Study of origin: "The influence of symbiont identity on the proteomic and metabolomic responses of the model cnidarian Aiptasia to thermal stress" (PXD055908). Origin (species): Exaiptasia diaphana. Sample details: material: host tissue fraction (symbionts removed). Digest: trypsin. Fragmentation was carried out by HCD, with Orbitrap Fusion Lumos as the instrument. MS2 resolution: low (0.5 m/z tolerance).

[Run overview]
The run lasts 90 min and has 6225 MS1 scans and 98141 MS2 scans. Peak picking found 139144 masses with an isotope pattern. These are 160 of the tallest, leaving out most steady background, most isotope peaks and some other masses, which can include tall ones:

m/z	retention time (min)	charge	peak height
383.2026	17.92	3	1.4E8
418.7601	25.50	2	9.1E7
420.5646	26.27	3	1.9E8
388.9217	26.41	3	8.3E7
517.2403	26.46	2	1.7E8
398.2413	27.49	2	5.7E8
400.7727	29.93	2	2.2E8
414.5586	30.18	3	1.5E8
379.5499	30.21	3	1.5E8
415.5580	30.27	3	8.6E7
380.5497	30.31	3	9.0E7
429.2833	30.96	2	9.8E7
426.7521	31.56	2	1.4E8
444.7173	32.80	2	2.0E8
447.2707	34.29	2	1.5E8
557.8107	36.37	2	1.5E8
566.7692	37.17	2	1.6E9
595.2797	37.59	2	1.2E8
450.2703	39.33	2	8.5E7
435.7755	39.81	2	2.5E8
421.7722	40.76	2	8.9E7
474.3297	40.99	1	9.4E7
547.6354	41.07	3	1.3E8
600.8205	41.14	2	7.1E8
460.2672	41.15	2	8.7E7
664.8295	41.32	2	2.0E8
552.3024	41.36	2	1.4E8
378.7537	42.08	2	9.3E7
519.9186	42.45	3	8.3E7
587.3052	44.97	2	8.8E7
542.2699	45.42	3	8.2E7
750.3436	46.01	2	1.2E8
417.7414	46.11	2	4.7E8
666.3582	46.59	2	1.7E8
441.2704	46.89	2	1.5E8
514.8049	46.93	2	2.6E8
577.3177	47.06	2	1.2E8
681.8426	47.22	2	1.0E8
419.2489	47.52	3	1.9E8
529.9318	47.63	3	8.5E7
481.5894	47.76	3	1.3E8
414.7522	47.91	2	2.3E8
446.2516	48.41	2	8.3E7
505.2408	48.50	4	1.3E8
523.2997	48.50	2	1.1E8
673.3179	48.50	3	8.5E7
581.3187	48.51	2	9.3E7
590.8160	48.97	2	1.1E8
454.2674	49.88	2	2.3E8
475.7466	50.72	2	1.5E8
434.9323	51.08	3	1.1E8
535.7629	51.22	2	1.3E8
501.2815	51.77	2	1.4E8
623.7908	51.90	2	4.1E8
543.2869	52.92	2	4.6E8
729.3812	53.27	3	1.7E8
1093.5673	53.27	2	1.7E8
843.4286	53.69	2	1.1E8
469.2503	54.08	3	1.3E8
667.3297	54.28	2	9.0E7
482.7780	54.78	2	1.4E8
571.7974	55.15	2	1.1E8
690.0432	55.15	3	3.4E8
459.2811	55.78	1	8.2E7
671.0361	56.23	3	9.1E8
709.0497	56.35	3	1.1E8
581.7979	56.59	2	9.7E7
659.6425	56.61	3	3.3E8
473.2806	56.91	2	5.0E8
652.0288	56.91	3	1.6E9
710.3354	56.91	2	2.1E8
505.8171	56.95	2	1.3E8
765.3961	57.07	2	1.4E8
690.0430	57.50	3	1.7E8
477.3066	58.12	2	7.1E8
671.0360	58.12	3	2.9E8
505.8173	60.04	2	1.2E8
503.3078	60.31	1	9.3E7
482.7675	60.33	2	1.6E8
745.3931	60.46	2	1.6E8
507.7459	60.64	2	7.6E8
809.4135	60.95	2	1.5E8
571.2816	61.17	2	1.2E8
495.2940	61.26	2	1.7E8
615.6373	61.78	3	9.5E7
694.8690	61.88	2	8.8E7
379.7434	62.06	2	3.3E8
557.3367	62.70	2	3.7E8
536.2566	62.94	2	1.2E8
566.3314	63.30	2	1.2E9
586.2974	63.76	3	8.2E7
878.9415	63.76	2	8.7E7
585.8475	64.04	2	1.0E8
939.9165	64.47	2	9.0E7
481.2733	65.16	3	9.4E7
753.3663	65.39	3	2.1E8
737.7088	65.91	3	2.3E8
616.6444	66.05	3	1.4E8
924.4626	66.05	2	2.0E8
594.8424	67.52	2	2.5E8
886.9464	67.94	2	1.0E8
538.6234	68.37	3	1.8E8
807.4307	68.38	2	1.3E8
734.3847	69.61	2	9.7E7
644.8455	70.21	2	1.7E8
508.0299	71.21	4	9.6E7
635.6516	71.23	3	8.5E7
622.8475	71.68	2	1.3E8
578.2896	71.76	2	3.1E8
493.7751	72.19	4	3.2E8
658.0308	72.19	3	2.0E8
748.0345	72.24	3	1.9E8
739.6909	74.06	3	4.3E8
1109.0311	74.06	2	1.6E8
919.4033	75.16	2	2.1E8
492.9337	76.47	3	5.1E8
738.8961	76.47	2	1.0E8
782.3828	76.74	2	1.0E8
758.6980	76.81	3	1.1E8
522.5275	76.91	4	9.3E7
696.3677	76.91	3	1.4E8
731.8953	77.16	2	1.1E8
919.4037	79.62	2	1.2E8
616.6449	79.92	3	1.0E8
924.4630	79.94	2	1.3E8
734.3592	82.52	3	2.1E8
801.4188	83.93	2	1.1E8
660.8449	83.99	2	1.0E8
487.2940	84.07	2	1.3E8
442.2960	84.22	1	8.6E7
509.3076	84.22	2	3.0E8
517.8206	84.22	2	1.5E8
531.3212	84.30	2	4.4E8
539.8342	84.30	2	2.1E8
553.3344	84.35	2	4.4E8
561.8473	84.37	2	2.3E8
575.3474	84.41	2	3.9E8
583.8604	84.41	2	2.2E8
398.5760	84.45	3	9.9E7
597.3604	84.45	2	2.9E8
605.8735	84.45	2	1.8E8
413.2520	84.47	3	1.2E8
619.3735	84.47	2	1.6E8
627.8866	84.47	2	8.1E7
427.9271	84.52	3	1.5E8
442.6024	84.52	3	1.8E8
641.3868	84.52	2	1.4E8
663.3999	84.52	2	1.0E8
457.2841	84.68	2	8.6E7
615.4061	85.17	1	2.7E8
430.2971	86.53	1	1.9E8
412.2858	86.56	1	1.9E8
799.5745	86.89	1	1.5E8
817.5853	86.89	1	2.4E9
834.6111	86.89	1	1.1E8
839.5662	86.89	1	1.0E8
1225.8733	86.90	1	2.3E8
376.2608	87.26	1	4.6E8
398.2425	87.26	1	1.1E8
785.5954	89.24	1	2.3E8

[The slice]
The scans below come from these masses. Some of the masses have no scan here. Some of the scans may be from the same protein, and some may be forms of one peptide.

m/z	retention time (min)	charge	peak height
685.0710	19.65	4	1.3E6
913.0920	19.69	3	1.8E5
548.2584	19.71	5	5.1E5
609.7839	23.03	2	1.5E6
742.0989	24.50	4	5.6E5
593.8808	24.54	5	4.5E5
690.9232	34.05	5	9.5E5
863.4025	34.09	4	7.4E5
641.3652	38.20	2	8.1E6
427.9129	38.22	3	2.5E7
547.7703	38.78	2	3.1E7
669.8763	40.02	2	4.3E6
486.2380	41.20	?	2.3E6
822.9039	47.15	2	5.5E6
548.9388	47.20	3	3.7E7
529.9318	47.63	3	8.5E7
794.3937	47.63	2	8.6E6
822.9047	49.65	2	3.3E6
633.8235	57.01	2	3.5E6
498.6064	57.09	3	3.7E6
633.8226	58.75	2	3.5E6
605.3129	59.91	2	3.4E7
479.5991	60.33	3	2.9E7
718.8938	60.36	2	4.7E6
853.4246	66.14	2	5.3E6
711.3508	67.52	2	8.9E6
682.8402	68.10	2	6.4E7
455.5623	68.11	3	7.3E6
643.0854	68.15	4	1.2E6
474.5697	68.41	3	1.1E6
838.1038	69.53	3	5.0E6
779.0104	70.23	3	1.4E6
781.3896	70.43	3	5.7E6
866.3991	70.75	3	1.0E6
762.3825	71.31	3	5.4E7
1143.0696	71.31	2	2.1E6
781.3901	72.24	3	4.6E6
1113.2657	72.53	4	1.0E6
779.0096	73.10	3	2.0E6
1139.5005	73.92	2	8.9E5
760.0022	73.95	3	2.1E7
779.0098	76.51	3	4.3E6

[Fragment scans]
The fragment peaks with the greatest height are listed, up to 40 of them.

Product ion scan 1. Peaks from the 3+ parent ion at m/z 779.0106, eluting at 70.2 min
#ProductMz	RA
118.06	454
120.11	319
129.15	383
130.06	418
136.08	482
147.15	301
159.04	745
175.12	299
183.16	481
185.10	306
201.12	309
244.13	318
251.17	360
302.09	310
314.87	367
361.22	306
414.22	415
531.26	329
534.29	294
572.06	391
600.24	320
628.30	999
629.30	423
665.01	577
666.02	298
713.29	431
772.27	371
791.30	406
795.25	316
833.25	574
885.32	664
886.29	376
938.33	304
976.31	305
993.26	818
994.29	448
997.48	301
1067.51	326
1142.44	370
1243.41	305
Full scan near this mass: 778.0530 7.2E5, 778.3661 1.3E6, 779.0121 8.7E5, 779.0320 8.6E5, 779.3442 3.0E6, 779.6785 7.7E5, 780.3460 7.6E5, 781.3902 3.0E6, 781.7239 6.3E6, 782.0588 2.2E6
Ranked matches:
1) LHYWLD(+57.02)WGDVC(+57.02)NEENAEK - 0.80
2) LHYWLDWGD(+57.02)VC(+57.02)NEENAEK - 0.05
The doubt is over which residue is modified.
Source protein: Failed axon connections protein (A0A913XQ18)
Peaks accounted for (first sequence): y1 = 147.15, y7 = 833.25, y8 = 993.26, b2 = 251.17, b3 = 414.22, b4 = 600.24, b5 = 713.29, b6 = 885.32, b9 = 1243.41, b14 2+ = 938.33, Imm-Y = 136.08, Imm-W = 159.04, b6 13C = 886.29, y8 13C = 994.29

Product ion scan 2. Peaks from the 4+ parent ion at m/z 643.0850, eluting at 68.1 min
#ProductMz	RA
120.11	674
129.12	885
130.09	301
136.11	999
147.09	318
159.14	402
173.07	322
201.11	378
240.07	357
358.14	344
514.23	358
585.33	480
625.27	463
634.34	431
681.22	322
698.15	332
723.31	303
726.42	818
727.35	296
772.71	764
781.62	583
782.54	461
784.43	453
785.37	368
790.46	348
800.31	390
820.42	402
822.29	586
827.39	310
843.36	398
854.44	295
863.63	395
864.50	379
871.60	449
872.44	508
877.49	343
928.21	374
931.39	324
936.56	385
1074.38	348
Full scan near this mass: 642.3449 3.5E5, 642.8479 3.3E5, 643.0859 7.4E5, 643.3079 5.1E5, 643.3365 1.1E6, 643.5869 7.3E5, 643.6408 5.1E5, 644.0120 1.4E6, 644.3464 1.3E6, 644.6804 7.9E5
Ranked matches:
1) VKLPFIEYQGDKVQD(+57.02)ANFC(+57.02)IK - 0.20
2) VKLPFIEYQGD(+57.02)KVQDANFC(+57.02)IK - 0.15
The doubt is over which residue is modified.
Source protein: Failed axon connections protein (A0A913XQ18), if the peptide is right
Peaks accounted for (first sequence): y1 = 147.09, y5 = 681.22, y11 2+ = 698.15, y12 2+ = 726.42, y13 2+ = 790.46, y15 2+ = 936.56, b5 = 585.33, b7 = 827.39, y1-H2O = 129.12, y19 3+ or y13-H2O 2+ = 781.62, Imm-F = 120.11, Imm-Y = 136.11

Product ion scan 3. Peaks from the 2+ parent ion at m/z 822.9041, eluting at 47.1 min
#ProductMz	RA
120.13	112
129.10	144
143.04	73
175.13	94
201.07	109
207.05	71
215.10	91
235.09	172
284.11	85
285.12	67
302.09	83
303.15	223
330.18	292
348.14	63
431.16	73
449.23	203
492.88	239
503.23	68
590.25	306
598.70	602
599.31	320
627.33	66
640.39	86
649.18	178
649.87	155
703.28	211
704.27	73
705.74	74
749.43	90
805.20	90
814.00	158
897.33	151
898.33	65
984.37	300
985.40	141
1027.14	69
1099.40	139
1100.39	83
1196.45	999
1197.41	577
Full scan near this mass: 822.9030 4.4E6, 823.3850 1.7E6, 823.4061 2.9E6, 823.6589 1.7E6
Ranked matches:
1) FSLTPDSH(+57.02)LSAEQR - 0.75
Source protein: Failed axon connections protein (A0A913XQ18), if the peptide is right
Peaks accounted for: y1 = 175.13, y2 = 303.15, y4 = 503.23, y5 = 590.25, y6 = 703.28, y7 = 897.33, y8 = 984.37, y8 2+ = 492.88, y9 = 1099.40, y10 = 1196.45, y10 2+ = 598.70, y11 2+ = 649.18, y12 2+ = 705.74, y13 2+ = 749.43, b2 = 235.09, b3 = 348.14, b4 = 449.23, y11-H2O 2+ = 640.39, b3-H2O = 330.18, b4-H2O = 431.16, a2 = 207.05, precursor-H2O 2+ = 814.00, y6 13C = 704.27, y7 13C = 898.33, y8 13C = 985.40, y9 13C = 1100.39, y10 13C = 1197.41

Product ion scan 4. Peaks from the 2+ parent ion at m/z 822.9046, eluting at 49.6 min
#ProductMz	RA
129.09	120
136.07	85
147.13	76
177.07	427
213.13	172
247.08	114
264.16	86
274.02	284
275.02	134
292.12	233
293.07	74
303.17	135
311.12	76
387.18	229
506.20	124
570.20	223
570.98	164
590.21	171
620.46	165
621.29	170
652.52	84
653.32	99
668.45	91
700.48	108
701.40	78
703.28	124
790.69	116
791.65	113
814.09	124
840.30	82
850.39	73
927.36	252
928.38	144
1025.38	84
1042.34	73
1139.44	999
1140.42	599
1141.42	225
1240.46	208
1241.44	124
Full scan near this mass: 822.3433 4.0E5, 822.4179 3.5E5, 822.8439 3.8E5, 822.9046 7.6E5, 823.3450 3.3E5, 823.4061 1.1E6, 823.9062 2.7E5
Ranked matches:
1) (+57.02)-FSLTPDSHLSAEQR - 0.65
Source protein: Failed axon connections protein (A0A913XQ18), if the peptide is right
Peaks accounted for: y2 = 303.17, y5 = 590.21, y6 = 703.28, y7 = 840.30, y8 = 927.36, y9 = 1042.34, y10 = 1139.44, y10 2+ = 570.20, y11 = 1240.46, b2 = 292.12, b4 = 506.20, y9-NH3 = 1025.38, y12-H2O 2+ = 668.45, b2-H2O = 274.02, b3-H2O = 387.18, a1 = 177.07, a2 = 264.16, precursor-H2O 2+ = 814.09, y8 13C = 928.38, y10 13C = 1140.42, y11 13C = 1241.44

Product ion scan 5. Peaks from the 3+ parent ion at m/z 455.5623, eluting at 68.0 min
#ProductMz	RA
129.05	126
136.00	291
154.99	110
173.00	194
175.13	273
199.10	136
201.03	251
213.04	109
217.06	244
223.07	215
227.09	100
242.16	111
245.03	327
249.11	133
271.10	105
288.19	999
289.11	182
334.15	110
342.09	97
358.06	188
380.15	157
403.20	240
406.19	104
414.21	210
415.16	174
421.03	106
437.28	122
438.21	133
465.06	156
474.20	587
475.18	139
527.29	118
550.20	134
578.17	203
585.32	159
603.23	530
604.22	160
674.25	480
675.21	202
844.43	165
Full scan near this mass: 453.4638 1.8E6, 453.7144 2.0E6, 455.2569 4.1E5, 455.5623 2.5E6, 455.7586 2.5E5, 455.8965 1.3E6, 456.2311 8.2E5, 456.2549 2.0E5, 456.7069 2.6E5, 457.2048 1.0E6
Ranked matches:
1) DEIYGIAEADLR - 0.99
Source protein: Failed axon connections protein (A0A913XQ18)
Peaks accounted for: y1 = 175.13, y2 = 288.19, y3 = 403.20, y4 = 474.20, y5 = 603.23, y6 = 674.25, y8 = 844.43, b2 = 245.03, b3 = 358.06, b5 = 578.17, y2-NH3 = 271.10, b2-H2O = 227.09, b8-H2O 2+ = 437.28, a2 = 217.06, a5 = 550.20, Imm-Y = 136.00, y4 13C = 475.18, y5 13C = 604.22, y6 13C = 675.21

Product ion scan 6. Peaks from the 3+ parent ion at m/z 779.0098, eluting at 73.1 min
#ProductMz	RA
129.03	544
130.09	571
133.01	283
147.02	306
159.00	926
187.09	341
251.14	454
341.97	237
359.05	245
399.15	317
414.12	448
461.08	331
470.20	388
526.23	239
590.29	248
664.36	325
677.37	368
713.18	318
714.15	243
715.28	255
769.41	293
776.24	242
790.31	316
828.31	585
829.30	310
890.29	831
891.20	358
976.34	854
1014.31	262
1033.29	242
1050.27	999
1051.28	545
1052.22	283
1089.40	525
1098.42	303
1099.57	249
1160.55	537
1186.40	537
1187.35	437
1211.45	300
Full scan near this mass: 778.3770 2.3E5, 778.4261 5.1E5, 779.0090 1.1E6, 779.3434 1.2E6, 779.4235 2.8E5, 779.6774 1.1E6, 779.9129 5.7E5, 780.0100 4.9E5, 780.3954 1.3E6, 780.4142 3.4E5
Ranked matches:
1) LHYWLDWGDVC(+57.02)NE(+57.02)ENAEK - 0.70
2) LHYWLDWGDVC(+57.02)NEE(+57.02)NAEK - 0.05
The doubt is over which residue is modified.
Source protein: Failed axon connections protein (A0A913XQ18), if the peptide is right
Peaks accounted for (first sequence): y1 = 147.02, y4 = 461.08, y5 = 590.29, y6 = 776.24, y7 = 890.29, y8 = 1050.27, b2 = 251.14, b3 = 414.12, b5 = 713.18, b6 = 828.31, b7 = 1014.31, b9 = 1186.40, y1-H2O = 129.03, y8-NH3 = 1033.29, Imm-W = 159.00, b6 13C = 829.30, y7 13C = 891.20, y8 13C = 1051.28, b9 13C = 1187.35

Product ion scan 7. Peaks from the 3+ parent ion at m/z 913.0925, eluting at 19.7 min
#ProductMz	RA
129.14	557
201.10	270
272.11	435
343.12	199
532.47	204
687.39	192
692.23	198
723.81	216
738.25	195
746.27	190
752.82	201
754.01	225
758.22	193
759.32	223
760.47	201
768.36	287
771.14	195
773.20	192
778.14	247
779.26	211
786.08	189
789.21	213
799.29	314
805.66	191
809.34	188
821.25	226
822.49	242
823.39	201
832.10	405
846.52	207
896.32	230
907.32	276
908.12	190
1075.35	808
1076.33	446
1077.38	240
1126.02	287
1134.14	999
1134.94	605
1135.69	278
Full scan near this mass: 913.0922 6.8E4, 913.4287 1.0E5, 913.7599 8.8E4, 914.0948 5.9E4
Ranked matches:
1) AEAAKPDENHVEENKPAEESQSAEK - 0.90
Source protein: Failed axon connections protein (A0A913XQ18)
Peaks accounted for: y7 = 778.14, y8 = 907.32, y10 = 1075.35, y13 2+ = 723.81, y20 2+ = 1134.14, y21 3+ = 799.29, y23 3+ = 846.52, b2 = 201.10, b3 = 272.11, b4 = 343.12, b10 2+ = 532.47, b15 2+ = 832.10, y1-H2O = 129.14, b14-NH3 2+ or b14-H2O 2+ = 759.32, y10 13C = 1076.33

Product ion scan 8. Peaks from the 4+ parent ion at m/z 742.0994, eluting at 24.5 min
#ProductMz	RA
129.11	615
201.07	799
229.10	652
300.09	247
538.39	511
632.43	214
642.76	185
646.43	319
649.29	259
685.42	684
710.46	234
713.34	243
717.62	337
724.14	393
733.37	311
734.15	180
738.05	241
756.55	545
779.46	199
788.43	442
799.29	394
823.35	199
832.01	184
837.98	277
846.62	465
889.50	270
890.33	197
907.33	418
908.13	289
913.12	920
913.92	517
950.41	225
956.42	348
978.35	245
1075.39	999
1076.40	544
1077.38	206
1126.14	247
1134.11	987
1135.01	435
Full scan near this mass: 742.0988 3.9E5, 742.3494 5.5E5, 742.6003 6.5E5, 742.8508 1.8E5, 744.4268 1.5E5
Compared with scan 7, the neutral mass is about 228.11 Da heavier. Shared peaks include scan 7's y8, y10, y20 2+, y21 3+ and y23 3+. Moved by the same mass, divided by the ion's charge: scan 7's b10 2+ to 646.43 (b12 2+ here), y13 2+ to 837.98 (y15 2+ here).
Ranked matches:
1) VEAEAAKPDENHVEENKPAEESQSAEK - 0.99
Source protein: Failed axon connections protein (A0A913XQ18)
Peaks accounted for: y6 = 649.29, y8 = 907.33, y9 = 978.35, y10 = 1075.39, y10 2+ = 538.39, y14 2+ = 788.43, y15 2+ = 837.98, y17 3+ = 642.76, y20 2+ = 1134.11, y20 3+ = 756.55, y21 3+ = 799.29, y23 3+ = 846.62, y25 3+ = 913.12, y26 3+ = 956.42, b2 = 229.10, b3 = 300.09, b12 2+ = 646.43, y1-H2O = 129.11, a2 = 201.07, y13 2+ or y19 3+ = 724.14, y14-H2O 2+ or b8-NH3 = 779.46, y24 3+ or y8-H2O = 889.50, y10 13C = 1076.40

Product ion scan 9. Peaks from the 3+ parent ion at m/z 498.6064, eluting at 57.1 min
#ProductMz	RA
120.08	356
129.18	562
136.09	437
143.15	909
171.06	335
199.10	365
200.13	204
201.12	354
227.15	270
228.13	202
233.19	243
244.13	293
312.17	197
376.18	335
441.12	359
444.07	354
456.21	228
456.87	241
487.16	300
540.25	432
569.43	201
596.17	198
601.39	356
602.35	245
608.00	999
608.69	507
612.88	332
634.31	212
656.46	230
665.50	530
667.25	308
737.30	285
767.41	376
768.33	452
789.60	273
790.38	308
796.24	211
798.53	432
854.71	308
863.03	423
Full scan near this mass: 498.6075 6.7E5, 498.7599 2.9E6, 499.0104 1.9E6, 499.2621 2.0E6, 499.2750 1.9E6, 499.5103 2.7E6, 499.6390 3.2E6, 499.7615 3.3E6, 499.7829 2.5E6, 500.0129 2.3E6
Ranked matches:
1) VKLPFIEYQGD(+57.02)K - 0.35
Source protein: Failed axon connections protein (A0A913XQ18), if the peptide is right
Peaks accounted for: y3 = 376.18, y5 = 667.25, y6 = 796.24, y10 2+ = 634.31, b3 2+ = 171.06, y1-H2O = 129.18, Imm-F = 120.08, Imm-Y = 136.09

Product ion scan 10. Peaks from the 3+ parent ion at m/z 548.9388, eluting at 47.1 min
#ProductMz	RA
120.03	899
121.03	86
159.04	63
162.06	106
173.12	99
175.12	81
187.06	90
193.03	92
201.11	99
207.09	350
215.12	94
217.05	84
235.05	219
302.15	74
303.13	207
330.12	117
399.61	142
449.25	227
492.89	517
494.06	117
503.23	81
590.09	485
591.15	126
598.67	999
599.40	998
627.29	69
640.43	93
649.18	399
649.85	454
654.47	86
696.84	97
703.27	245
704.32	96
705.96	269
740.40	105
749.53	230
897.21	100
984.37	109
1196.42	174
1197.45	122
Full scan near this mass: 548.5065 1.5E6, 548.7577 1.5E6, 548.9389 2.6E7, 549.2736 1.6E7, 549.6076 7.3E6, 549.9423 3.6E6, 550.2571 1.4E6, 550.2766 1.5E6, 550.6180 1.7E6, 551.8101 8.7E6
Ranked matches:
1) FSLTPDSH(+57.02)LSAEQR - 0.85
Source protein: Failed axon connections protein (A0A913XQ18)
Peaks accounted for: y1 = 175.12, y2 = 303.13, y4 = 503.23, y5 = 590.09, y6 = 703.27, y7 = 897.21, y8 = 984.37, y8 2+ = 492.89, y10 = 1196.42, y10 2+ = 598.67, y10 3+ = 399.61, y11 2+ = 649.18, y12 2+ = 705.96, y13 2+ = 749.53, b2 = 235.05, y11-H2O 2+ = 640.43, y12-H2O 2+ = 696.84, y13-H2O 2+ = 740.40, b2-H2O = 217.05, b3-H2O = 330.12, a2 = 207.09, y7 2+ or b4 = 449.25, Imm-F = 120.03, y5 13C = 591.15, y6 13C = 704.32, y10 13C = 1197.45

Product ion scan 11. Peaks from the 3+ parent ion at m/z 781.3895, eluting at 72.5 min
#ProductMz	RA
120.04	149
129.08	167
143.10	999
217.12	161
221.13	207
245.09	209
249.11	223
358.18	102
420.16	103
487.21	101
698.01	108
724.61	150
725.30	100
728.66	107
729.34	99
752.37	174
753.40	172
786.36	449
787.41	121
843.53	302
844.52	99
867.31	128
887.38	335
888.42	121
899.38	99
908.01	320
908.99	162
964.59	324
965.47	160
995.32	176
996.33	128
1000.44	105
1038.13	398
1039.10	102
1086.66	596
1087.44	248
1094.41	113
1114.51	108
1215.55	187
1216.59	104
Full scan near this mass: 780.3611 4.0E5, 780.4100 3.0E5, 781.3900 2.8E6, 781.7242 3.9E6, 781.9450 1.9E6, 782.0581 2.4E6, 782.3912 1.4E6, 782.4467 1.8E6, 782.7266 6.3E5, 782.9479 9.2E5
Ranked matches:
1) (+57.02)-LPFIEYQGDKVQDANFC(+57.02)IK - 0.75
Source protein: Failed axon connections protein (A0A913XQ18), if the peptide is right
Peaks accounted for: y3 = 420.16, y6 = 752.37, y7 = 867.31, y8 = 995.32, y9 = 1094.41, y12 2+ = 698.01, y14 2+ = 843.53, y15 2+ = 908.01, y16 2+ = 964.59, y17 2+ = 1038.13, y18 2+ = 1086.66, y1-H2O = 129.08, b12-H2O 2+ = 729.34, a1 = 143.10, Imm-F = 120.04, y8 13C = 996.33

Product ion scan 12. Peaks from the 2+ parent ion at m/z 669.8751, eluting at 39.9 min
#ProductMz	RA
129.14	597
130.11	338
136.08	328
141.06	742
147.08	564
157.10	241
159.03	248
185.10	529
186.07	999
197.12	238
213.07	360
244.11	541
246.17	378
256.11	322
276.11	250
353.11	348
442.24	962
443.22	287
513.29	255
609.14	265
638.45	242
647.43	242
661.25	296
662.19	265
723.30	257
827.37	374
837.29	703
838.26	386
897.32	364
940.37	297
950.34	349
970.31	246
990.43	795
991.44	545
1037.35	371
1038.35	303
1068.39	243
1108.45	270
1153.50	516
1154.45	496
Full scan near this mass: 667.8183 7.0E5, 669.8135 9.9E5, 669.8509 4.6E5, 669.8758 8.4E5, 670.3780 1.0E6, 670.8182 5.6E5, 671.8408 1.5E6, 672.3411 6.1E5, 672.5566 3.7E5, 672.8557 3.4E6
Ranked matches:
1) (+57.02)-KYYSNLAPVVK - 0.70
2) K(+57.02)YYSNLAPVVK - 0.20
The doubt is over which residue is modified.
Source protein: Failed axon connections protein (A0A913XQ18)
Peaks accounted for (first sequence): y1 = 147.08, y2 = 246.17, y4 = 442.24, y5 = 513.29, y8 = 827.37, y9 = 990.43, y10 = 1153.50, b1 = 186.07, b7 = 897.32, y7-NH3 = 723.30, Imm-Y = 136.08, y4 13C = 443.22, y9 13C = 991.44

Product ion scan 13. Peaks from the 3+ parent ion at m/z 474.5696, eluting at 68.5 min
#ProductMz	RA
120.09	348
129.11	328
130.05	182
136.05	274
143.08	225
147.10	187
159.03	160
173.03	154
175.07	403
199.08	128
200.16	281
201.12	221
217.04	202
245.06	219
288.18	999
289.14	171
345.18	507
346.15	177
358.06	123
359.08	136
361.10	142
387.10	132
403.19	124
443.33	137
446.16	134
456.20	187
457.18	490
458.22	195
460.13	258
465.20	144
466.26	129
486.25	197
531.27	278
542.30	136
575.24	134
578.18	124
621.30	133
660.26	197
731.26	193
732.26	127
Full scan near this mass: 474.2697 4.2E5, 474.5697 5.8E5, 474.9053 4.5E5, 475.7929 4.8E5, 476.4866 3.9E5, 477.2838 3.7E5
Compared with scan 5, this peptide measures about 57.02 Da heavier. Recurring here: scan 5's b2, b3, b5, y1 and y2. Moved by the same mass: scan 5's y3 to 460.13, y4 to 531.27, y5 to 660.26, y6 to 731.26.
Ranked matches:
1) DEIYGIAEAD(+57.02)LR - 0.65
2) DEIYGIAE(+57.02)ADLR - 0.05
The doubt is over which residue is modified.
Source protein: Failed axon connections protein (A0A913XQ18), if the peptide is right
Peaks accounted for (first sequence): y1 = 175.07, y2 = 288.18, y3 = 460.13, y4 = 531.27, y5 = 660.26, y6 = 731.26, b2 = 245.06, b3 = 358.06, b5 = 578.18, b8 2+ = 446.16, a2 = 217.04, Imm-Y = 136.05

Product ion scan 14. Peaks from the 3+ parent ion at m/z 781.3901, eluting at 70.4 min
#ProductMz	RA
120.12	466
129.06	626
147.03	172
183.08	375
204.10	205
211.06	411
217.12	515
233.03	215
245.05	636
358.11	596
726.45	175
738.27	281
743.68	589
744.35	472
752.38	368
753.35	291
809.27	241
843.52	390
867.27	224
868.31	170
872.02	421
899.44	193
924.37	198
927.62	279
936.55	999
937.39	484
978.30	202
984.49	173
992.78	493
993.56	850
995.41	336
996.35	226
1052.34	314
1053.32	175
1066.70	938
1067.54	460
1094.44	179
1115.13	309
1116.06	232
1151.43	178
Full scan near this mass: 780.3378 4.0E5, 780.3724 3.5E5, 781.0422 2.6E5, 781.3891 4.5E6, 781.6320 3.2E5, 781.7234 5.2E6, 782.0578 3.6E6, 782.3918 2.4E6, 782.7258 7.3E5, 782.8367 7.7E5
Ranked matches:
1) LPFIEYQGD(+57.02)KVQDANFC(+57.02)IK - 0.50
2) LPFIEYQGDK(+57.02)VQDANFC(+57.02)IK - 0.10
3) LPFIE(+57.02)YQGDKVQDANFC(+57.02)IK - 0.05
4) LPFIEYQGDKVQD(+57.02)ANFC(+57.02)IK - 0.05
The doubt is over which residue is modified.
Source protein: Failed axon connections protein (A0A913XQ18), if the peptide is right
Peaks accounted for (first sequence): y1 = 147.03, y6 = 752.38, y7 = 867.27, y8 = 995.41, y9 = 1094.44, y12 2+ = 726.45, y14 2+ = 872.02, y15 2+ = 936.55, y16 2+ = 992.78, y17 2+ = 1066.70, y18 2+ = 1115.13, y18 3+ = 743.68, b2 = 211.06, b3 = 358.11, b12 2+ = 738.27, y1-H2O = 129.06, y8-NH3 = 978.30, y15-H2O 2+ = 927.62, a2 = 183.08, Imm-F = 120.12, y8 13C = 996.35

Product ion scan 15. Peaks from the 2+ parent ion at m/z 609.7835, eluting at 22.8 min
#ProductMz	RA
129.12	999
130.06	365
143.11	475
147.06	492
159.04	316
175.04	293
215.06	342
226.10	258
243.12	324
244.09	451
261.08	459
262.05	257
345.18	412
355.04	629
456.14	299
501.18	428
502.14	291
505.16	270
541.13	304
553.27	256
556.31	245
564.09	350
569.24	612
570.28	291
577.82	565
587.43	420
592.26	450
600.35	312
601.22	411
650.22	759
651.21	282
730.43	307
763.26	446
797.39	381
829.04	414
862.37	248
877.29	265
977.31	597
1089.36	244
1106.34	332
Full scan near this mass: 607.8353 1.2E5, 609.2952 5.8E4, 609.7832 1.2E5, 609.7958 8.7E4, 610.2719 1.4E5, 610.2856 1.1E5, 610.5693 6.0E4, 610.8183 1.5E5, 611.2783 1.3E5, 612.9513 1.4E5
Ranked matches:
1) (+57.02)-M(+15.99)HNIPYENK - 0.65
2) M(+15.99)H(+57.02)NIPYENK - 0.10
The doubt is over which residue is modified.
Source protein: Failed axon connections protein (A0A913XQ18), if the peptide is right
Peaks accounted for (first sequence): y1 = 147.06, y2 = 261.08, y4 = 553.27, y5 = 650.22, y6 = 763.26, y7 = 877.29, b3 = 456.14, b4 = 569.24, y1-H2O = 129.12, y2-H2O = 243.12, b4 13C = 570.28, y5 13C = 651.21

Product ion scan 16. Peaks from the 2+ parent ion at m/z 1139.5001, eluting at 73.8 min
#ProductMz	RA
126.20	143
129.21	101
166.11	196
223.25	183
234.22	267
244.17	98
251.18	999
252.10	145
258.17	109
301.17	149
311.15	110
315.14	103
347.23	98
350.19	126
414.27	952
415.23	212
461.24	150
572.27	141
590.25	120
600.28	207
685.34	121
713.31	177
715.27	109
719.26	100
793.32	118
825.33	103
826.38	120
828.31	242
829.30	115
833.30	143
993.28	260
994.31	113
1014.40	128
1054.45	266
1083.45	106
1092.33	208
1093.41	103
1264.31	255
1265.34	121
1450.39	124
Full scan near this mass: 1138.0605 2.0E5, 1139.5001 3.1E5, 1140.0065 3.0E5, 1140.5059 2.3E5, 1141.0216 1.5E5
Ranked matches:
1) LHYWLDWGDVC(+57.02)NEENAEK - 0.99
Source protein: Failed axon connections protein (A0A913XQ18)
Peaks accounted for: y3 = 347.23, y4 = 461.24, y5 = 590.25, y6 = 719.26, y7 = 833.30, y8 = 993.28, y9 = 1092.33, y11 = 1264.31, y12 = 1450.39, b2 = 251.18, b3 = 414.27, b4 = 600.28, b5 = 713.31, b6 = 828.31, b7 = 1014.40, y2-H2O = 258.17, a2 = 223.25, a5 = 685.34, a4 or y5-H2O = 572.27, b3 13C = 415.23, b6 13C = 829.30, y8 13C = 994.31, y9 13C = 1093.41, y11 13C = 1265.34

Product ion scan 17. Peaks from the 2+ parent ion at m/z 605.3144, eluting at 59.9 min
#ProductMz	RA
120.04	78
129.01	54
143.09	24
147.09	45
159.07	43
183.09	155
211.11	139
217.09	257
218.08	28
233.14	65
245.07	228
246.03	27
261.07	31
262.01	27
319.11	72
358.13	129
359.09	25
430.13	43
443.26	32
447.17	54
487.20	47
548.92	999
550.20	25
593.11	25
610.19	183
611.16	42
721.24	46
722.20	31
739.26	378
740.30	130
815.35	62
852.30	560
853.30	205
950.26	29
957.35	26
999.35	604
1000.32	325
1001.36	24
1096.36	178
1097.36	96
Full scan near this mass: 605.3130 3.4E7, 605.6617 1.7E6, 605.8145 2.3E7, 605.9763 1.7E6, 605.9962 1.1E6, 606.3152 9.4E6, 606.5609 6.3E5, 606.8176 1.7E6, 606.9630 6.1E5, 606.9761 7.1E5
Ranked matches:
1) LPFIEYQGDK - 0.99
Source protein: Failed axon connections protein (A0A913XQ18)
Peaks accounted for: y1 = 147.09, y3 = 319.11, y4 = 447.17, y5 = 610.19, y6 = 739.26, y7 = 852.30, y8 = 999.35, y9 = 1096.36, y9 2+ = 548.92, b2 = 211.11, b3 = 358.13, y1-H2O = 129.01, y2-NH3 = 245.07, y4-NH3 = 430.13, y5-NH3 = 593.11, y6-H2O = 721.24, a2 = 183.09, a4 = 443.26, Imm-F = 120.04, b3 13C = 359.09, y5 13C = 611.16, y6 13C = 740.30, y7 13C = 853.30, y8 13C = 1000.32, y9 13C = 1097.36

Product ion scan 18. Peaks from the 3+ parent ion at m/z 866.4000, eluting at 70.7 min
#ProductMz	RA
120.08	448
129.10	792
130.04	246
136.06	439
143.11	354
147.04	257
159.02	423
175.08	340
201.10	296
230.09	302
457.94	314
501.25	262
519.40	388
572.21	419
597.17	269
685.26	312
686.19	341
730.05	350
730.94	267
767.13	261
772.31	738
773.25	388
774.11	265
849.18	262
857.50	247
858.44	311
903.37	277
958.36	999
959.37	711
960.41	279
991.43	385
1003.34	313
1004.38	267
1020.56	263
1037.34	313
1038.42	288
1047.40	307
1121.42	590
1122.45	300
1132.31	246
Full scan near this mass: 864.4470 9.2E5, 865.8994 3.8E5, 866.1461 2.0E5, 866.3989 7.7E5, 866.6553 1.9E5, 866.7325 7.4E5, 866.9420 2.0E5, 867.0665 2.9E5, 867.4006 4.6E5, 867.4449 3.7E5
Ranked matches:
1) AVAHAFSTM(+15.99)AEENTYWSLAYYR - 0.90
Source protein: Failed axon connections protein (A0A913XQ18)
Peaks accounted for: y1 = 175.08, y3 = 501.25, y4 = 572.21, y5 = 685.26, y6 = 772.31, y7 = 958.36, y8 = 1121.42, b6 = 597.17, b10 = 1003.34, b11 = 1132.31, a2 = 143.11, Imm-F = 120.08, Imm-Y = 136.06, Imm-W = 159.02, y6 13C = 773.25, y7 13C = 959.37, y8 13C = 1122.45

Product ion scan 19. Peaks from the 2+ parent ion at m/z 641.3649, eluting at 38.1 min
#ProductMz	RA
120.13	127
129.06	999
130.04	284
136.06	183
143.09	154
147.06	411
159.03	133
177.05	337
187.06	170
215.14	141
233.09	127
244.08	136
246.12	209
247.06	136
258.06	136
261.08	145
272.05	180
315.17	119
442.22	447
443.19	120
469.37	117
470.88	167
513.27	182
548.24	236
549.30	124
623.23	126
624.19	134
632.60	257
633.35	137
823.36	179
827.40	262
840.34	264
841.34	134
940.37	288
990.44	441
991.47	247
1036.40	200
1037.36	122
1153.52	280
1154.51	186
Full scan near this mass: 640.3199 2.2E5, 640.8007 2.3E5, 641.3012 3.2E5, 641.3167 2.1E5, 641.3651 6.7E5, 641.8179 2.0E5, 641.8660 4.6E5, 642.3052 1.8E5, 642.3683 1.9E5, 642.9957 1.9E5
Ranked matches:
1) KYYSNLAPVVK - 0.99
Source protein: Failed axon connections protein (A0A913XQ18)
Peaks accounted for: y1 = 147.06, y2 = 246.12, y4 = 442.22, y5 = 513.27, y8 = 827.40, y9 = 990.44, y10 = 1153.52, b7 = 840.34, b8 2+ = 469.37, b9 = 1036.40, y1-H2O = 129.06, b7-NH3 = 823.36, precursor-H2O 2+ = 632.60, Imm-Y = 136.06, y4 13C = 443.19, b7 13C = 841.34, y9 13C = 991.47, b9 13C = 1037.36, y10 13C = 1154.51

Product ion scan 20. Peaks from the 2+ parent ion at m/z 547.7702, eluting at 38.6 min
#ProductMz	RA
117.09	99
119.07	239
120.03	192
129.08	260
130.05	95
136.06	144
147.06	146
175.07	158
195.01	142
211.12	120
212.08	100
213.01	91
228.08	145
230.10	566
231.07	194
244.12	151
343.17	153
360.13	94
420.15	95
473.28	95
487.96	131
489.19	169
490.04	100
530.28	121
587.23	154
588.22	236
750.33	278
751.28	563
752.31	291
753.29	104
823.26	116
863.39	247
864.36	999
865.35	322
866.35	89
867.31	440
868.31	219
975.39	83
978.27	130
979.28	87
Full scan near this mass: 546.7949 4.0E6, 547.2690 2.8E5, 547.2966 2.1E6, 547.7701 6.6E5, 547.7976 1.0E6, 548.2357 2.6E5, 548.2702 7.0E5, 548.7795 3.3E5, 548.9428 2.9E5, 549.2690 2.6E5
Ranked matches:
1) VQDANFC(+57.02)IK - 0.98
Source protein: Failed axon connections protein (A0A913XQ18)
Peaks accounted for: y1 = 147.06, y3 = 420.15, y6 = 752.31, y7 = 867.31, b2 = 228.08, b3 = 343.17, y1-H2O = 129.08, b2-NH3 = 211.12, Imm-F = 120.03, y6 13C = 753.29, y7 13C = 868.31

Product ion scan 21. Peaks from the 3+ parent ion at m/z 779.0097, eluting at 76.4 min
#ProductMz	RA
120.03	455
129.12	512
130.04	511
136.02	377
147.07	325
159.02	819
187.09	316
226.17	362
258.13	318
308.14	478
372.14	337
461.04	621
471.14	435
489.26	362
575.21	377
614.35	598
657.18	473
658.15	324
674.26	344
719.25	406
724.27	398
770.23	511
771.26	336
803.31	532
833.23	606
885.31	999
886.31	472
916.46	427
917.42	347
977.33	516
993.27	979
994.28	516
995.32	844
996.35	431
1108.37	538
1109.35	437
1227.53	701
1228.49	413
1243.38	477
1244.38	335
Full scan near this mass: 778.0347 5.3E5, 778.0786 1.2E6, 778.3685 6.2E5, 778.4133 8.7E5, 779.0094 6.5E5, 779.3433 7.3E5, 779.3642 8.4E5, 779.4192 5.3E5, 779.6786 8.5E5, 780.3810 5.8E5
Against scan 16, the neutral mass is about 57.02 Da heavier. Shared peaks include scan 16's y4, y6, y7 and y8. Shifted by that mass: that scan's b2 to 308.14, b3 to 471.14, b4 to 657.18, b5 to 770.23, b6 to 885.31.
Ranked matches:
1) (+57.02)-LHYWLDWGDVC(+57.02)NEENAEK - 0.55
2) LH(+57.02)YWLDWGDVC(+57.02)NEENAEK - 0.20
The doubt is over which residue is modified.
Source protein: Failed axon connections protein (A0A913XQ18), if the peptide is right
Peaks accounted for (first sequence): y1 = 147.07, y4 = 461.04, y6 = 719.25, y7 = 833.23, y8 = 993.27, b2 = 308.14, b3 = 471.14, b4 = 657.18, b5 = 770.23, b6 = 885.31, b9 = 1243.38, b15 2+ = 995.32, Imm-Y = 136.02, Imm-W = 159.02, b6 13C = 886.31, y8 13C = 994.28, b9 13C = 1244.38

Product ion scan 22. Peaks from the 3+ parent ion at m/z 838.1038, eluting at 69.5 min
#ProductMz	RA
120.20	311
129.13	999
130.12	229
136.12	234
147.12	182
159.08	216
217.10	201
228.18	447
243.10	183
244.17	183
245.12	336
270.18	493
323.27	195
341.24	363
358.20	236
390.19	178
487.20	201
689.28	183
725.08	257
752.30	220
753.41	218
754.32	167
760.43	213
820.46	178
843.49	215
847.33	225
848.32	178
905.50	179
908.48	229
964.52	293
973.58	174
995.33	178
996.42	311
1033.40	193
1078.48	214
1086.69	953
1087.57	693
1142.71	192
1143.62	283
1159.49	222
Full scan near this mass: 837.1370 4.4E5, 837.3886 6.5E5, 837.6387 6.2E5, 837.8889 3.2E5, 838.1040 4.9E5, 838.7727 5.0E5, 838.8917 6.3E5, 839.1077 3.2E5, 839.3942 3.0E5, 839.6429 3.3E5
Ranked matches:
1) VKLPFIEYQGDKVQDANFC(+57.02)IK - 0.90
Source protein: Failed axon connections protein (A0A913XQ18)
Peaks accounted for: y1 = 147.12, y6 = 752.30, y8 = 995.33, y14 2+ = 843.49, y18 2+ = 1086.69, b2 = 228.18, b3 = 341.24, y1-H2O = 129.13, y2-NH3 = 243.10, b3-H2O = 323.27, y16 2+ or b17-H2O 2+ = 964.52, b17 2+ or b8-NH3 = 973.58, Imm-F = 120.20, Imm-Y = 136.12

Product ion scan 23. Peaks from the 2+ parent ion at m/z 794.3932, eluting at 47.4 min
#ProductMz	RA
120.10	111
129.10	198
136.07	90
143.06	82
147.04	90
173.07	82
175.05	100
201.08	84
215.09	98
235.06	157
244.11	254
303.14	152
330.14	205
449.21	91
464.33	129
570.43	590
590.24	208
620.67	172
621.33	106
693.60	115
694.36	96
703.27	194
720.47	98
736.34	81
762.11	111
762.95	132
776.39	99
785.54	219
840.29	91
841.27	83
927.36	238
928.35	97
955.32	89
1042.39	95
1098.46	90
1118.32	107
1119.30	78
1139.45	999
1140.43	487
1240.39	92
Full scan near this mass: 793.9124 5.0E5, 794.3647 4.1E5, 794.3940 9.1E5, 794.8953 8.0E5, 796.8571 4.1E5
Against scan 10, the neutral mass is about 57.02 Da lighter. The peaks in common include scan 10's b2, y1, y2, y5 and y6. Moved by the same mass, divided by the ion's charge: scan 10's y7 to 840.29, y8 to 927.36, y8 2+ to 464.33, y10 to 1139.45, y10 2+ to 570.43.
Ranked matches:
1) FSLTPDSHLSAEQR - 0.99
Source protein: Failed axon connections protein (A0A913XQ18)
Peaks accounted for: y1 = 175.05, y2 = 303.14, y5 = 590.24, y6 = 703.27, y7 = 840.29, y8 = 927.36, y8 2+ = 464.33, y9 = 1042.39, y10 = 1139.45, y10 2+ = 570.43, y11 = 1240.39, y11 2+ = 620.67, b2 = 235.06, b4 = 449.21, b3-H2O = 330.14, precursor-H2O 2+ = 785.54, y8 13C = 928.35, y10 13C = 1140.43

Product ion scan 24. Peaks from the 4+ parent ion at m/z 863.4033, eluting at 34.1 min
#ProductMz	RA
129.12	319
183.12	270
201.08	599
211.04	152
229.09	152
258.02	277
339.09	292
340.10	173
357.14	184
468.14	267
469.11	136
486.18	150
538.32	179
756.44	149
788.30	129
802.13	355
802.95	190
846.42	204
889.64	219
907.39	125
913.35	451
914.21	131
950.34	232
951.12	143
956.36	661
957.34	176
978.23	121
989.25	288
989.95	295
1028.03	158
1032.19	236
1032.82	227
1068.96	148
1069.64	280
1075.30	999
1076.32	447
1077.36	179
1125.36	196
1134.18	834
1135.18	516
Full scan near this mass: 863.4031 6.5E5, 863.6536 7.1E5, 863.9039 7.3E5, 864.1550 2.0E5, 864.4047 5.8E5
Compared with scan 8, this peptide measures about 485.22 Da heavier. Shared peaks include scan 8's y10, y10 2+, y14 2+, y20 2+, y20 3+, y23 3+, y25 3+ and y26 3+.
Ranked matches:
1) EVQEVEAEAAKPDENHVEENKPAEESQSAEK - 0.90
Source protein: Failed axon connections protein (A0A913XQ18)
Peaks accounted for: y8 = 907.39, y9 = 978.23, y10 = 1075.30, y10 2+ = 538.32, y14 2+ = 788.30, y18 2+ = 1028.03, y20 2+ = 1134.18, y20 3+ = 756.44, y23 3+ = 846.42, y25 3+ = 913.35, y26 3+ = 956.36, y27 3+ = 989.25, y28 3+ = 1032.19, b2 = 229.09, b3 = 357.14, b4 = 486.18, y1-H2O = 129.12, b2-H2O = 211.04, b3-H2O = 339.09, b4-H2O = 468.14, a2 = 201.08, y10 13C = 1076.32

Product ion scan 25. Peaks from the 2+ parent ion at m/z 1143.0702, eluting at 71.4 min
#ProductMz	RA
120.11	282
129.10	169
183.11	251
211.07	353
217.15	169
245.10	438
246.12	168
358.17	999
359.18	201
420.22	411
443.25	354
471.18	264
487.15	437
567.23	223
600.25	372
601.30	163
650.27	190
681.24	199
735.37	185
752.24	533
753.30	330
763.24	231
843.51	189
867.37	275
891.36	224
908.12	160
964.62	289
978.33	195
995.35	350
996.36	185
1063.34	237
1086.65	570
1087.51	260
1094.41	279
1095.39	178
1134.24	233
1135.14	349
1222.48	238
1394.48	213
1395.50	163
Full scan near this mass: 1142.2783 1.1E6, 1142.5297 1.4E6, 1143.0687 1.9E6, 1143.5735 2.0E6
Relative to scan 22, the neutral mass is about 227.16 Da lighter. The peaks in common include scan 22's y6, y8, y14 2+ and y18 2+.
Ranked matches:
1) LPFIEYQGDKVQDANFC(+57.02)IK - 0.99
Source protein: Failed axon connections protein (A0A913XQ18)
Peaks accounted for: y3 = 420.22, y4 = 567.23, y5 = 681.24, y6 = 752.24, y7 = 867.37, y8 = 995.35, y9 = 1094.41, y10 = 1222.48, y12 = 1394.48, y14 2+ = 843.51, y15 2+ = 908.12, y16 2+ = 964.62, y18 2+ = 1086.65, b2 = 211.07, b3 = 358.17, b4 = 471.18, b5 = 600.25, b6 = 763.24, b7 = 891.36, b9 = 1063.34, y1-H2O = 129.10, y8-NH3 = 978.33, a2 = 183.11, a4 = 443.25, a6 = 735.37, precursor-H2O 2+ = 1134.24, Imm-F = 120.11, b3 13C = 359.18, b5 13C = 601.30, y6 13C = 753.30, y8 13C = 996.36, y9 13C = 1095.39, y12 13C = 1395.50

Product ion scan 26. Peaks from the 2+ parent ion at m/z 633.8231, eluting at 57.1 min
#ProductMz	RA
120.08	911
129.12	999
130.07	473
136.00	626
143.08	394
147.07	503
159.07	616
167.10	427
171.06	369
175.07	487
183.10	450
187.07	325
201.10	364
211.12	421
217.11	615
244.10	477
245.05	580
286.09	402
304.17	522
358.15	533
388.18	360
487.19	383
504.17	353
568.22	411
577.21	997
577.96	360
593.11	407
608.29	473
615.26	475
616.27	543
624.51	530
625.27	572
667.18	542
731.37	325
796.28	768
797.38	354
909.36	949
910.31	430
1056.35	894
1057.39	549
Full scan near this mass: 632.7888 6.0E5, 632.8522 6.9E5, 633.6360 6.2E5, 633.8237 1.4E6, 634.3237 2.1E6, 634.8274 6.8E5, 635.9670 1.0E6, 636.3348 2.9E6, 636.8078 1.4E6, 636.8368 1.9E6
Against scan 17, the neutral mass is about 57.02 Da heavier. Shared peaks include scan 17's b2, b3 and y1. Moved by the same mass: scan 17's y4 to 504.17, y5 to 667.18, y6 to 796.28, y7 to 909.36, y8 to 1056.35.
Ranked matches:
1) LPFIEYQGD(+57.02)K - 0.70
Source protein: Failed axon connections protein (A0A913XQ18), if the peptide is right
Peaks accounted for: y1 = 147.07, y4 = 504.17, y5 = 667.18, y6 = 796.28, y7 = 909.36, y8 = 1056.35, y9 2+ = 577.21, b2 = 211.12, b3 = 358.15, a2 = 183.10, precursor-H2O 2+ = 624.51, Imm-F = 120.08, Imm-Y = 136.00, y6 13C = 797.38, y7 13C = 910.31, y8 13C = 1057.39

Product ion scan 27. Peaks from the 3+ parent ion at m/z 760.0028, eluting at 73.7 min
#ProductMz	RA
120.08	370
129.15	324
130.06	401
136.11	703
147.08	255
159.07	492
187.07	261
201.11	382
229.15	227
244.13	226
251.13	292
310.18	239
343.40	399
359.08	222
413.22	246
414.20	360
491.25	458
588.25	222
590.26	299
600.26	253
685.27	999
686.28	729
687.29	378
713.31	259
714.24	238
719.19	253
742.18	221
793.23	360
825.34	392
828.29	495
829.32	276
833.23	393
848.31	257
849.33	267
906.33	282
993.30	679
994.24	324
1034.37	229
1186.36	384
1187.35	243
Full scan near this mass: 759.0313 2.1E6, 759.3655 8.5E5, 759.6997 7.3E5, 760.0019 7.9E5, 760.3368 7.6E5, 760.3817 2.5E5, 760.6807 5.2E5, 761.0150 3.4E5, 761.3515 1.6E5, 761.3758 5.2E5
Same neutral mass as scan 16, at another charge and at about the same time. Recurring here: scan 16's b3, b4, b5, b6, y5, y6, y7 and y8.
Ranked matches:
1) LHYWLDWGDVC(+57.02)NEENAEK - 0.99
Source protein: Failed axon connections protein (A0A913XQ18)
Peaks accounted for: y1 = 147.08, y5 = 590.26, y6 = 719.19, y7 = 833.23, y8 = 993.30, b2 = 251.13, b3 = 414.20, b4 = 600.26, b5 = 713.31, b6 = 828.29, b9 = 1186.36, y1-H2O = 129.15, Imm-Y = 136.11, Imm-W = 159.07, b6 13C = 829.32, y8 13C = 994.24, b9 13C = 1187.35

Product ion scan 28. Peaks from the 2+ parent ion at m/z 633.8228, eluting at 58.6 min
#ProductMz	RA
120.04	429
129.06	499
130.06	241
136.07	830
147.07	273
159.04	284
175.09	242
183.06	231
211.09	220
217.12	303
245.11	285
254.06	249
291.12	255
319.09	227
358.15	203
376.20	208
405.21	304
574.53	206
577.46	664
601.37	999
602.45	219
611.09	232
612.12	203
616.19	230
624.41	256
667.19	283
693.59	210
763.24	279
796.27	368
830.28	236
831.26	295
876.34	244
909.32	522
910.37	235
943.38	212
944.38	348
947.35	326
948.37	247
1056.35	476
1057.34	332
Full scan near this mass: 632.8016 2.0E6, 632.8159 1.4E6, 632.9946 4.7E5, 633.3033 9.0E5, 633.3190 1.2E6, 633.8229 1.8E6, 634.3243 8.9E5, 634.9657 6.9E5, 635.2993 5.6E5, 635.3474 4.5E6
Compared with scan 17, this peptide measures about 57.02 Da heavier. The peaks in common include that scan's b2, b3 and y1. Shifted by that mass: scan 17's y3 to 376.20, y5 to 667.19, y6 to 796.27, y7 to 909.32, y8 to 1056.35.
Ranked matches:
1) LPFIEYQGD(+57.02)K - 0.85
Source protein: Failed axon connections protein (A0A913XQ18)
Peaks accounted for: y1 = 147.07, y2 = 319.09, y3 = 376.20, y5 = 667.19, y6 = 796.27, y7 = 909.32, y8 = 1056.35, y9 2+ = 577.46, b2 = 211.09, b3 = 358.15, b6 = 763.24, y1-H2O = 129.06, a2 = 183.06, Imm-F = 120.04, Imm-Y = 136.07, y7 13C = 910.37, y8 13C = 1057.34

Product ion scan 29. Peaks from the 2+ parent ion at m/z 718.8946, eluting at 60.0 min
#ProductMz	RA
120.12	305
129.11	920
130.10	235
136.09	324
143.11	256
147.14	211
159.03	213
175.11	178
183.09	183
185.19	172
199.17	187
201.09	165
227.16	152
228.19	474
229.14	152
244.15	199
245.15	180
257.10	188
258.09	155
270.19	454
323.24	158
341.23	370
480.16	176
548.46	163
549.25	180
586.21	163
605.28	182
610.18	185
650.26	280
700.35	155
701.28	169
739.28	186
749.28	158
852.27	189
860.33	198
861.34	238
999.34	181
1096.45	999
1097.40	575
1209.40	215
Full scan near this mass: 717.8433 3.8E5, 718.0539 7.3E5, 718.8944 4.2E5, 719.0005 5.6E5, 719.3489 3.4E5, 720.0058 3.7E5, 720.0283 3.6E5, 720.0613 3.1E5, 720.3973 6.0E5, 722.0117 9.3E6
Relative to scan 17, this peptide measures about 227.16 Da heavier. Recurring here: that scan's y1, y5, y6, y7, y8 and y9.
Ranked matches:
1) VKLPFIEYQGDK - 0.99
Source protein: Failed axon connections protein (A0A913XQ18)
Peaks accounted for: y1 = 147.14, y5 = 610.18, y6 = 739.28, y7 = 852.27, y8 = 999.34, y9 = 1096.45, y10 = 1209.40, y10 2+ = 605.28, b2 = 228.19, b3 = 341.23, y1-H2O = 129.11, y2-H2O = 244.15, b3-H2O = 323.24, Imm-F = 120.12, Imm-Y = 136.09, y9 13C = 1097.40

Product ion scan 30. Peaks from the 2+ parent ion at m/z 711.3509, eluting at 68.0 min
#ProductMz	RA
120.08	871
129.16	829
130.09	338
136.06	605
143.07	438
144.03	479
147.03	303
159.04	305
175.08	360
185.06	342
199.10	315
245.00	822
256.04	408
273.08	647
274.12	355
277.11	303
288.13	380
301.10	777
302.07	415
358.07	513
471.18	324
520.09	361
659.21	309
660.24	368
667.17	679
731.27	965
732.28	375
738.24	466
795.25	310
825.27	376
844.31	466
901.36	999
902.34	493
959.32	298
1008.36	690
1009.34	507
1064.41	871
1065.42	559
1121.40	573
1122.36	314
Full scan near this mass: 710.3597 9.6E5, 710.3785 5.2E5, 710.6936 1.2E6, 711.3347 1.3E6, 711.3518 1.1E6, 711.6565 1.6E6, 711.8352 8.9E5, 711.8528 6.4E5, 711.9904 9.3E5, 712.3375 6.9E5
Ranked matches:
1) DEIYGIAE(+57.02)ADLR - 0.40
2) DEIYGIAEAD(+57.02)LR - 0.35
The doubt is over which residue is modified.
Source protein: Failed axon connections protein (A0A913XQ18), if the peptide is right
Peaks accounted for (first sequence): y1 = 175.08, y2 = 288.13, y5 = 660.24, y6 = 731.27, y7 = 844.31, y8 = 901.36, y9 = 1064.41, b2 = 245.00, b3 = 358.07, Imm-Y = 136.06, y6 13C = 732.28, y8 13C = 902.34, y9 13C = 1065.42

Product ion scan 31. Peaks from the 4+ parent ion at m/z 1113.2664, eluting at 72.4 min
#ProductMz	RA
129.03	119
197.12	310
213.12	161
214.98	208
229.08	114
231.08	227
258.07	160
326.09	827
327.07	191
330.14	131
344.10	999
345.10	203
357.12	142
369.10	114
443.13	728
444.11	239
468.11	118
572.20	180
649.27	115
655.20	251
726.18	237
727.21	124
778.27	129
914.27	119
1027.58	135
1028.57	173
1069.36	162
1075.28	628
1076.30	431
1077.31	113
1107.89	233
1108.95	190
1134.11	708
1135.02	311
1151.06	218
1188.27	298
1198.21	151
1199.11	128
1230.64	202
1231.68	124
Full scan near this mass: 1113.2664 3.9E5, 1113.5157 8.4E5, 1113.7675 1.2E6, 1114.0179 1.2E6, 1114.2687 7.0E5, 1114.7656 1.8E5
Compared with scan 8, this peptide measures about 1484.67 Da heavier. Recurring here: scan 8's y6, y10 and y20 2+.
Ranked matches:
1) (+42.01)-ATEVETAQQEVQEVEAEAAKPDENHVEENKPAEESQSAEK - 0.90
Source protein: Failed axon connections protein (A0A913XQ18)
Peaks accounted for: y6 = 649.27, y7 = 778.27, y10 = 1075.28, y20 2+ = 1134.11, y21 2+ = 1198.21, y30 3+ = 1107.89, y31 3+ = 1151.06, b2 = 214.98, b3 = 344.10, b4 = 443.13, b5 = 572.20, y1-H2O = 129.03, y2-H2O = 258.07, y3-NH3 = 330.14, b3-H2O = 326.09, b6-H2O = 655.20, b7-H2O = 726.18, b4 13C = 444.11, b7-H2O 13C = 727.21, y10 13C = 1076.30

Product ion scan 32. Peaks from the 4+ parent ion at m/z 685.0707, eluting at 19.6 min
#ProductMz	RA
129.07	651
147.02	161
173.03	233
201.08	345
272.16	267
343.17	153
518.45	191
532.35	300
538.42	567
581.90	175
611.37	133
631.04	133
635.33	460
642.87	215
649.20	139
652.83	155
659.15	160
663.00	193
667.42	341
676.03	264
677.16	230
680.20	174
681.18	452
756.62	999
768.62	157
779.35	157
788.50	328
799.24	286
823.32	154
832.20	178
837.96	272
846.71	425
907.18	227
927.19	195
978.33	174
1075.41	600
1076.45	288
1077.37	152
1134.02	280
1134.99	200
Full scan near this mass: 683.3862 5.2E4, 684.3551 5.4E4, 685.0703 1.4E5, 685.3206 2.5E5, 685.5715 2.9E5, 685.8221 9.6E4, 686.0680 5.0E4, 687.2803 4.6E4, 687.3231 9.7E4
The same neutral mass as scan 7, in a different charge state and at about the same time. Shared peaks include scan 7's b3, b4, b10 2+, b15 2+, y10, y20 2+, y21 3+ and y23 3+.
Ranked matches:
1) AEAAKPDENHVEENKPAEESQSAEK - 0.99
Source protein: Failed axon connections protein (A0A913XQ18)
Peaks accounted for: y1 = 147.02, y6 = 649.20, y9 = 978.33, y10 = 1075.41, y10 2+ = 538.42, y12 2+ = 659.15, y14 2+ = 788.50, y15 2+ = 837.96, y17 3+ = 642.87, y20 2+ = 1134.02, y20 3+ = 756.62, y21 3+ = 799.24, y23 3+ = 846.71, b2 = 201.08, b3 = 272.16, b4 = 343.17, b10 2+ = 532.35, b11 2+ = 581.90, b15 2+ = 832.20, y1-H2O = 129.07, y14-H2O 2+ = 779.35, a2 = 173.03, y8 or b17-H2O 2+ = 907.18, y10 13C = 1076.45

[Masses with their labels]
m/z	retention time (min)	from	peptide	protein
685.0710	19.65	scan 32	AEAAKPDENHVEENKPAEESQSAEK	Failed axon connections protein (A0A913XQ18)
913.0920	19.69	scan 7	AEAAKPDENHVEENKPAEESQSAEK	Failed axon connections protein (A0A913XQ18)
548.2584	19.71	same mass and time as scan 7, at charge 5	AEAAKPDENHVEENKPAEESQSAEK	Failed axon connections protein (A0A913XQ18)
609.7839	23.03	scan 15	(+57.02)-M(+15.99)HNIPYENK (uncertain)	Failed axon connections protein (A0A913XQ18), if the peptide is right
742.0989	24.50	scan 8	VEAEAAKPDENHVEENKPAEESQSAEK	Failed axon connections protein (A0A913XQ18)
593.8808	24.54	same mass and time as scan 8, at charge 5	VEAEAAKPDENHVEENKPAEESQSAEK	Failed axon connections protein (A0A913XQ18)
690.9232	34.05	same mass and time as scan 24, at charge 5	EVQEVEAEAAKPDENHVEENKPAEESQSAEK	Failed axon connections protein (A0A913XQ18)
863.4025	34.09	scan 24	EVQEVEAEAAKPDENHVEENKPAEESQSAEK	Failed axon connections protein (A0A913XQ18)
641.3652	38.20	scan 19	KYYSNLAPVVK	Failed axon connections protein (A0A913XQ18)
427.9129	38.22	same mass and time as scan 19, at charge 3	KYYSNLAPVVK	Failed axon connections protein (A0A913XQ18)
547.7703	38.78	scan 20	VQDANFC(+57.02)IK	Failed axon connections protein (A0A913XQ18)
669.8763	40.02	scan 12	(+57.02)-KYYSNLAPVVK (site uncertain)	Failed axon connections protein (A0A913XQ18)
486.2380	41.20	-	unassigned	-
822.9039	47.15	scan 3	FSLTPDSH(+57.02)LSAEQR (uncertain)	Failed axon connections protein (A0A913XQ18), if the peptide is right
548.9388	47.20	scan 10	FSLTPDSH(+57.02)LSAEQR	Failed axon connections protein (A0A913XQ18)
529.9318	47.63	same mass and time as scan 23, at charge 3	FSLTPDSHLSAEQR	Failed axon connections protein (A0A913XQ18)
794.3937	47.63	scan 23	FSLTPDSHLSAEQR	Failed axon connections protein (A0A913XQ18)
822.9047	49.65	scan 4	(+57.02)-FSLTPDSHLSAEQR (uncertain)	Failed axon connections protein (A0A913XQ18), if the peptide is right
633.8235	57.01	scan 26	LPFIEYQGD(+57.02)K (uncertain)	Failed axon connections protein (A0A913XQ18), if the peptide is right
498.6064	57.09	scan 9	VKLPFIEYQGD(+57.02)K (only a guess)	Failed axon connections protein (A0A913XQ18), if the peptide is right
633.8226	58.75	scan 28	LPFIEYQGD(+57.02)K	Failed axon connections protein (A0A913XQ18)
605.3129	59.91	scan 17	LPFIEYQGDK	Failed axon connections protein (A0A913XQ18)
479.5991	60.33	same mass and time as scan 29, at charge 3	VKLPFIEYQGDK	Failed axon connections protein (A0A913XQ18)
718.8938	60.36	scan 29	VKLPFIEYQGDK	Failed axon connections protein (A0A913XQ18)
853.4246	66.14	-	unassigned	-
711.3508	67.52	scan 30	DEIYGIAE(+57.02)ADLR (only a guess)	Failed axon connections protein (A0A913XQ18), if the peptide is right
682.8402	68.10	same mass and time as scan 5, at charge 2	DEIYGIAEADLR	Failed axon connections protein (A0A913XQ18)
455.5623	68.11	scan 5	DEIYGIAEADLR	Failed axon connections protein (A0A913XQ18)
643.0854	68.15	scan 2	VKLPFIEYQGDKVQD(+57.02)ANFC(+57.02)IK (only a guess)	Failed axon connections protein (A0A913XQ18), if the peptide is right
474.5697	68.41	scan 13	DEIYGIAEAD(+57.02)LR (uncertain)	Failed axon connections protein (A0A913XQ18), if the peptide is right
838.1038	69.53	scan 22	VKLPFIEYQGDKVQDANFC(+57.02)IK	Failed axon connections protein (A0A913XQ18)
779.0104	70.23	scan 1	LHYWLD(+57.02)WGDVC(+57.02)NEENAEK (site uncertain)	Failed axon connections protein (A0A913XQ18)
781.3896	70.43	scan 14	LPFIEYQGD(+57.02)KVQDANFC(+57.02)IK (uncertain)	Failed axon connections protein (A0A913XQ18), if the peptide is right
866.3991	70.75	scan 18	AVAHAFSTM(+15.99)AEENTYWSLAYYR	Failed axon connections protein (A0A913XQ18)
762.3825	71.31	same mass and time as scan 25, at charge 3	LPFIEYQGDKVQDANFC(+57.02)IK	Failed axon connections protein (A0A913XQ18)
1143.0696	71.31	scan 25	LPFIEYQGDKVQDANFC(+57.02)IK	Failed axon connections protein (A0A913XQ18)
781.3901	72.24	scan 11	(+57.02)-LPFIEYQGDKVQDANFC(+57.02)IK (uncertain)	Failed axon connections protein (A0A913XQ18), if the peptide is right
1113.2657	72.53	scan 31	(+42.01)-ATEVETAQQEVQEVEAEAAKPDENHVEENKPAEESQSAEK	Failed axon connections protein (A0A913XQ18)
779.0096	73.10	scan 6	LHYWLDWGDVC(+57.02)NE(+57.02)ENAEK (uncertain)	Failed axon connections protein (A0A913XQ18), if the peptide is right
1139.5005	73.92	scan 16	LHYWLDWGDVC(+57.02)NEENAEK	Failed axon connections protein (A0A913XQ18)
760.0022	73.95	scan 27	LHYWLDWGDVC(+57.02)NEENAEK	Failed axon connections protein (A0A913XQ18)
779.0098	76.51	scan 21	(+57.02)-LHYWLDWGDVC(+57.02)NEENAEK (uncertain)	Failed axon connections protein (A0A913XQ18), if the peptide is right

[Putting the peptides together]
- Scans 1, 5, 7, 8, 10, 12, 16, 17, 18, 19, 20, 22, 23, 24, 25, 27, 28, 29, 31 and 32: 14 peptides of Failed axon connections protein (A0A913XQ18). These scans cover residues 2-41, 108-128, 134-169, 179-189, 215-226 and 287-304 of its 399 residues. Scans 2, 3, 4, 6, 9, 11, 13, 14, 15, 21, 26 and 30 may belong here too.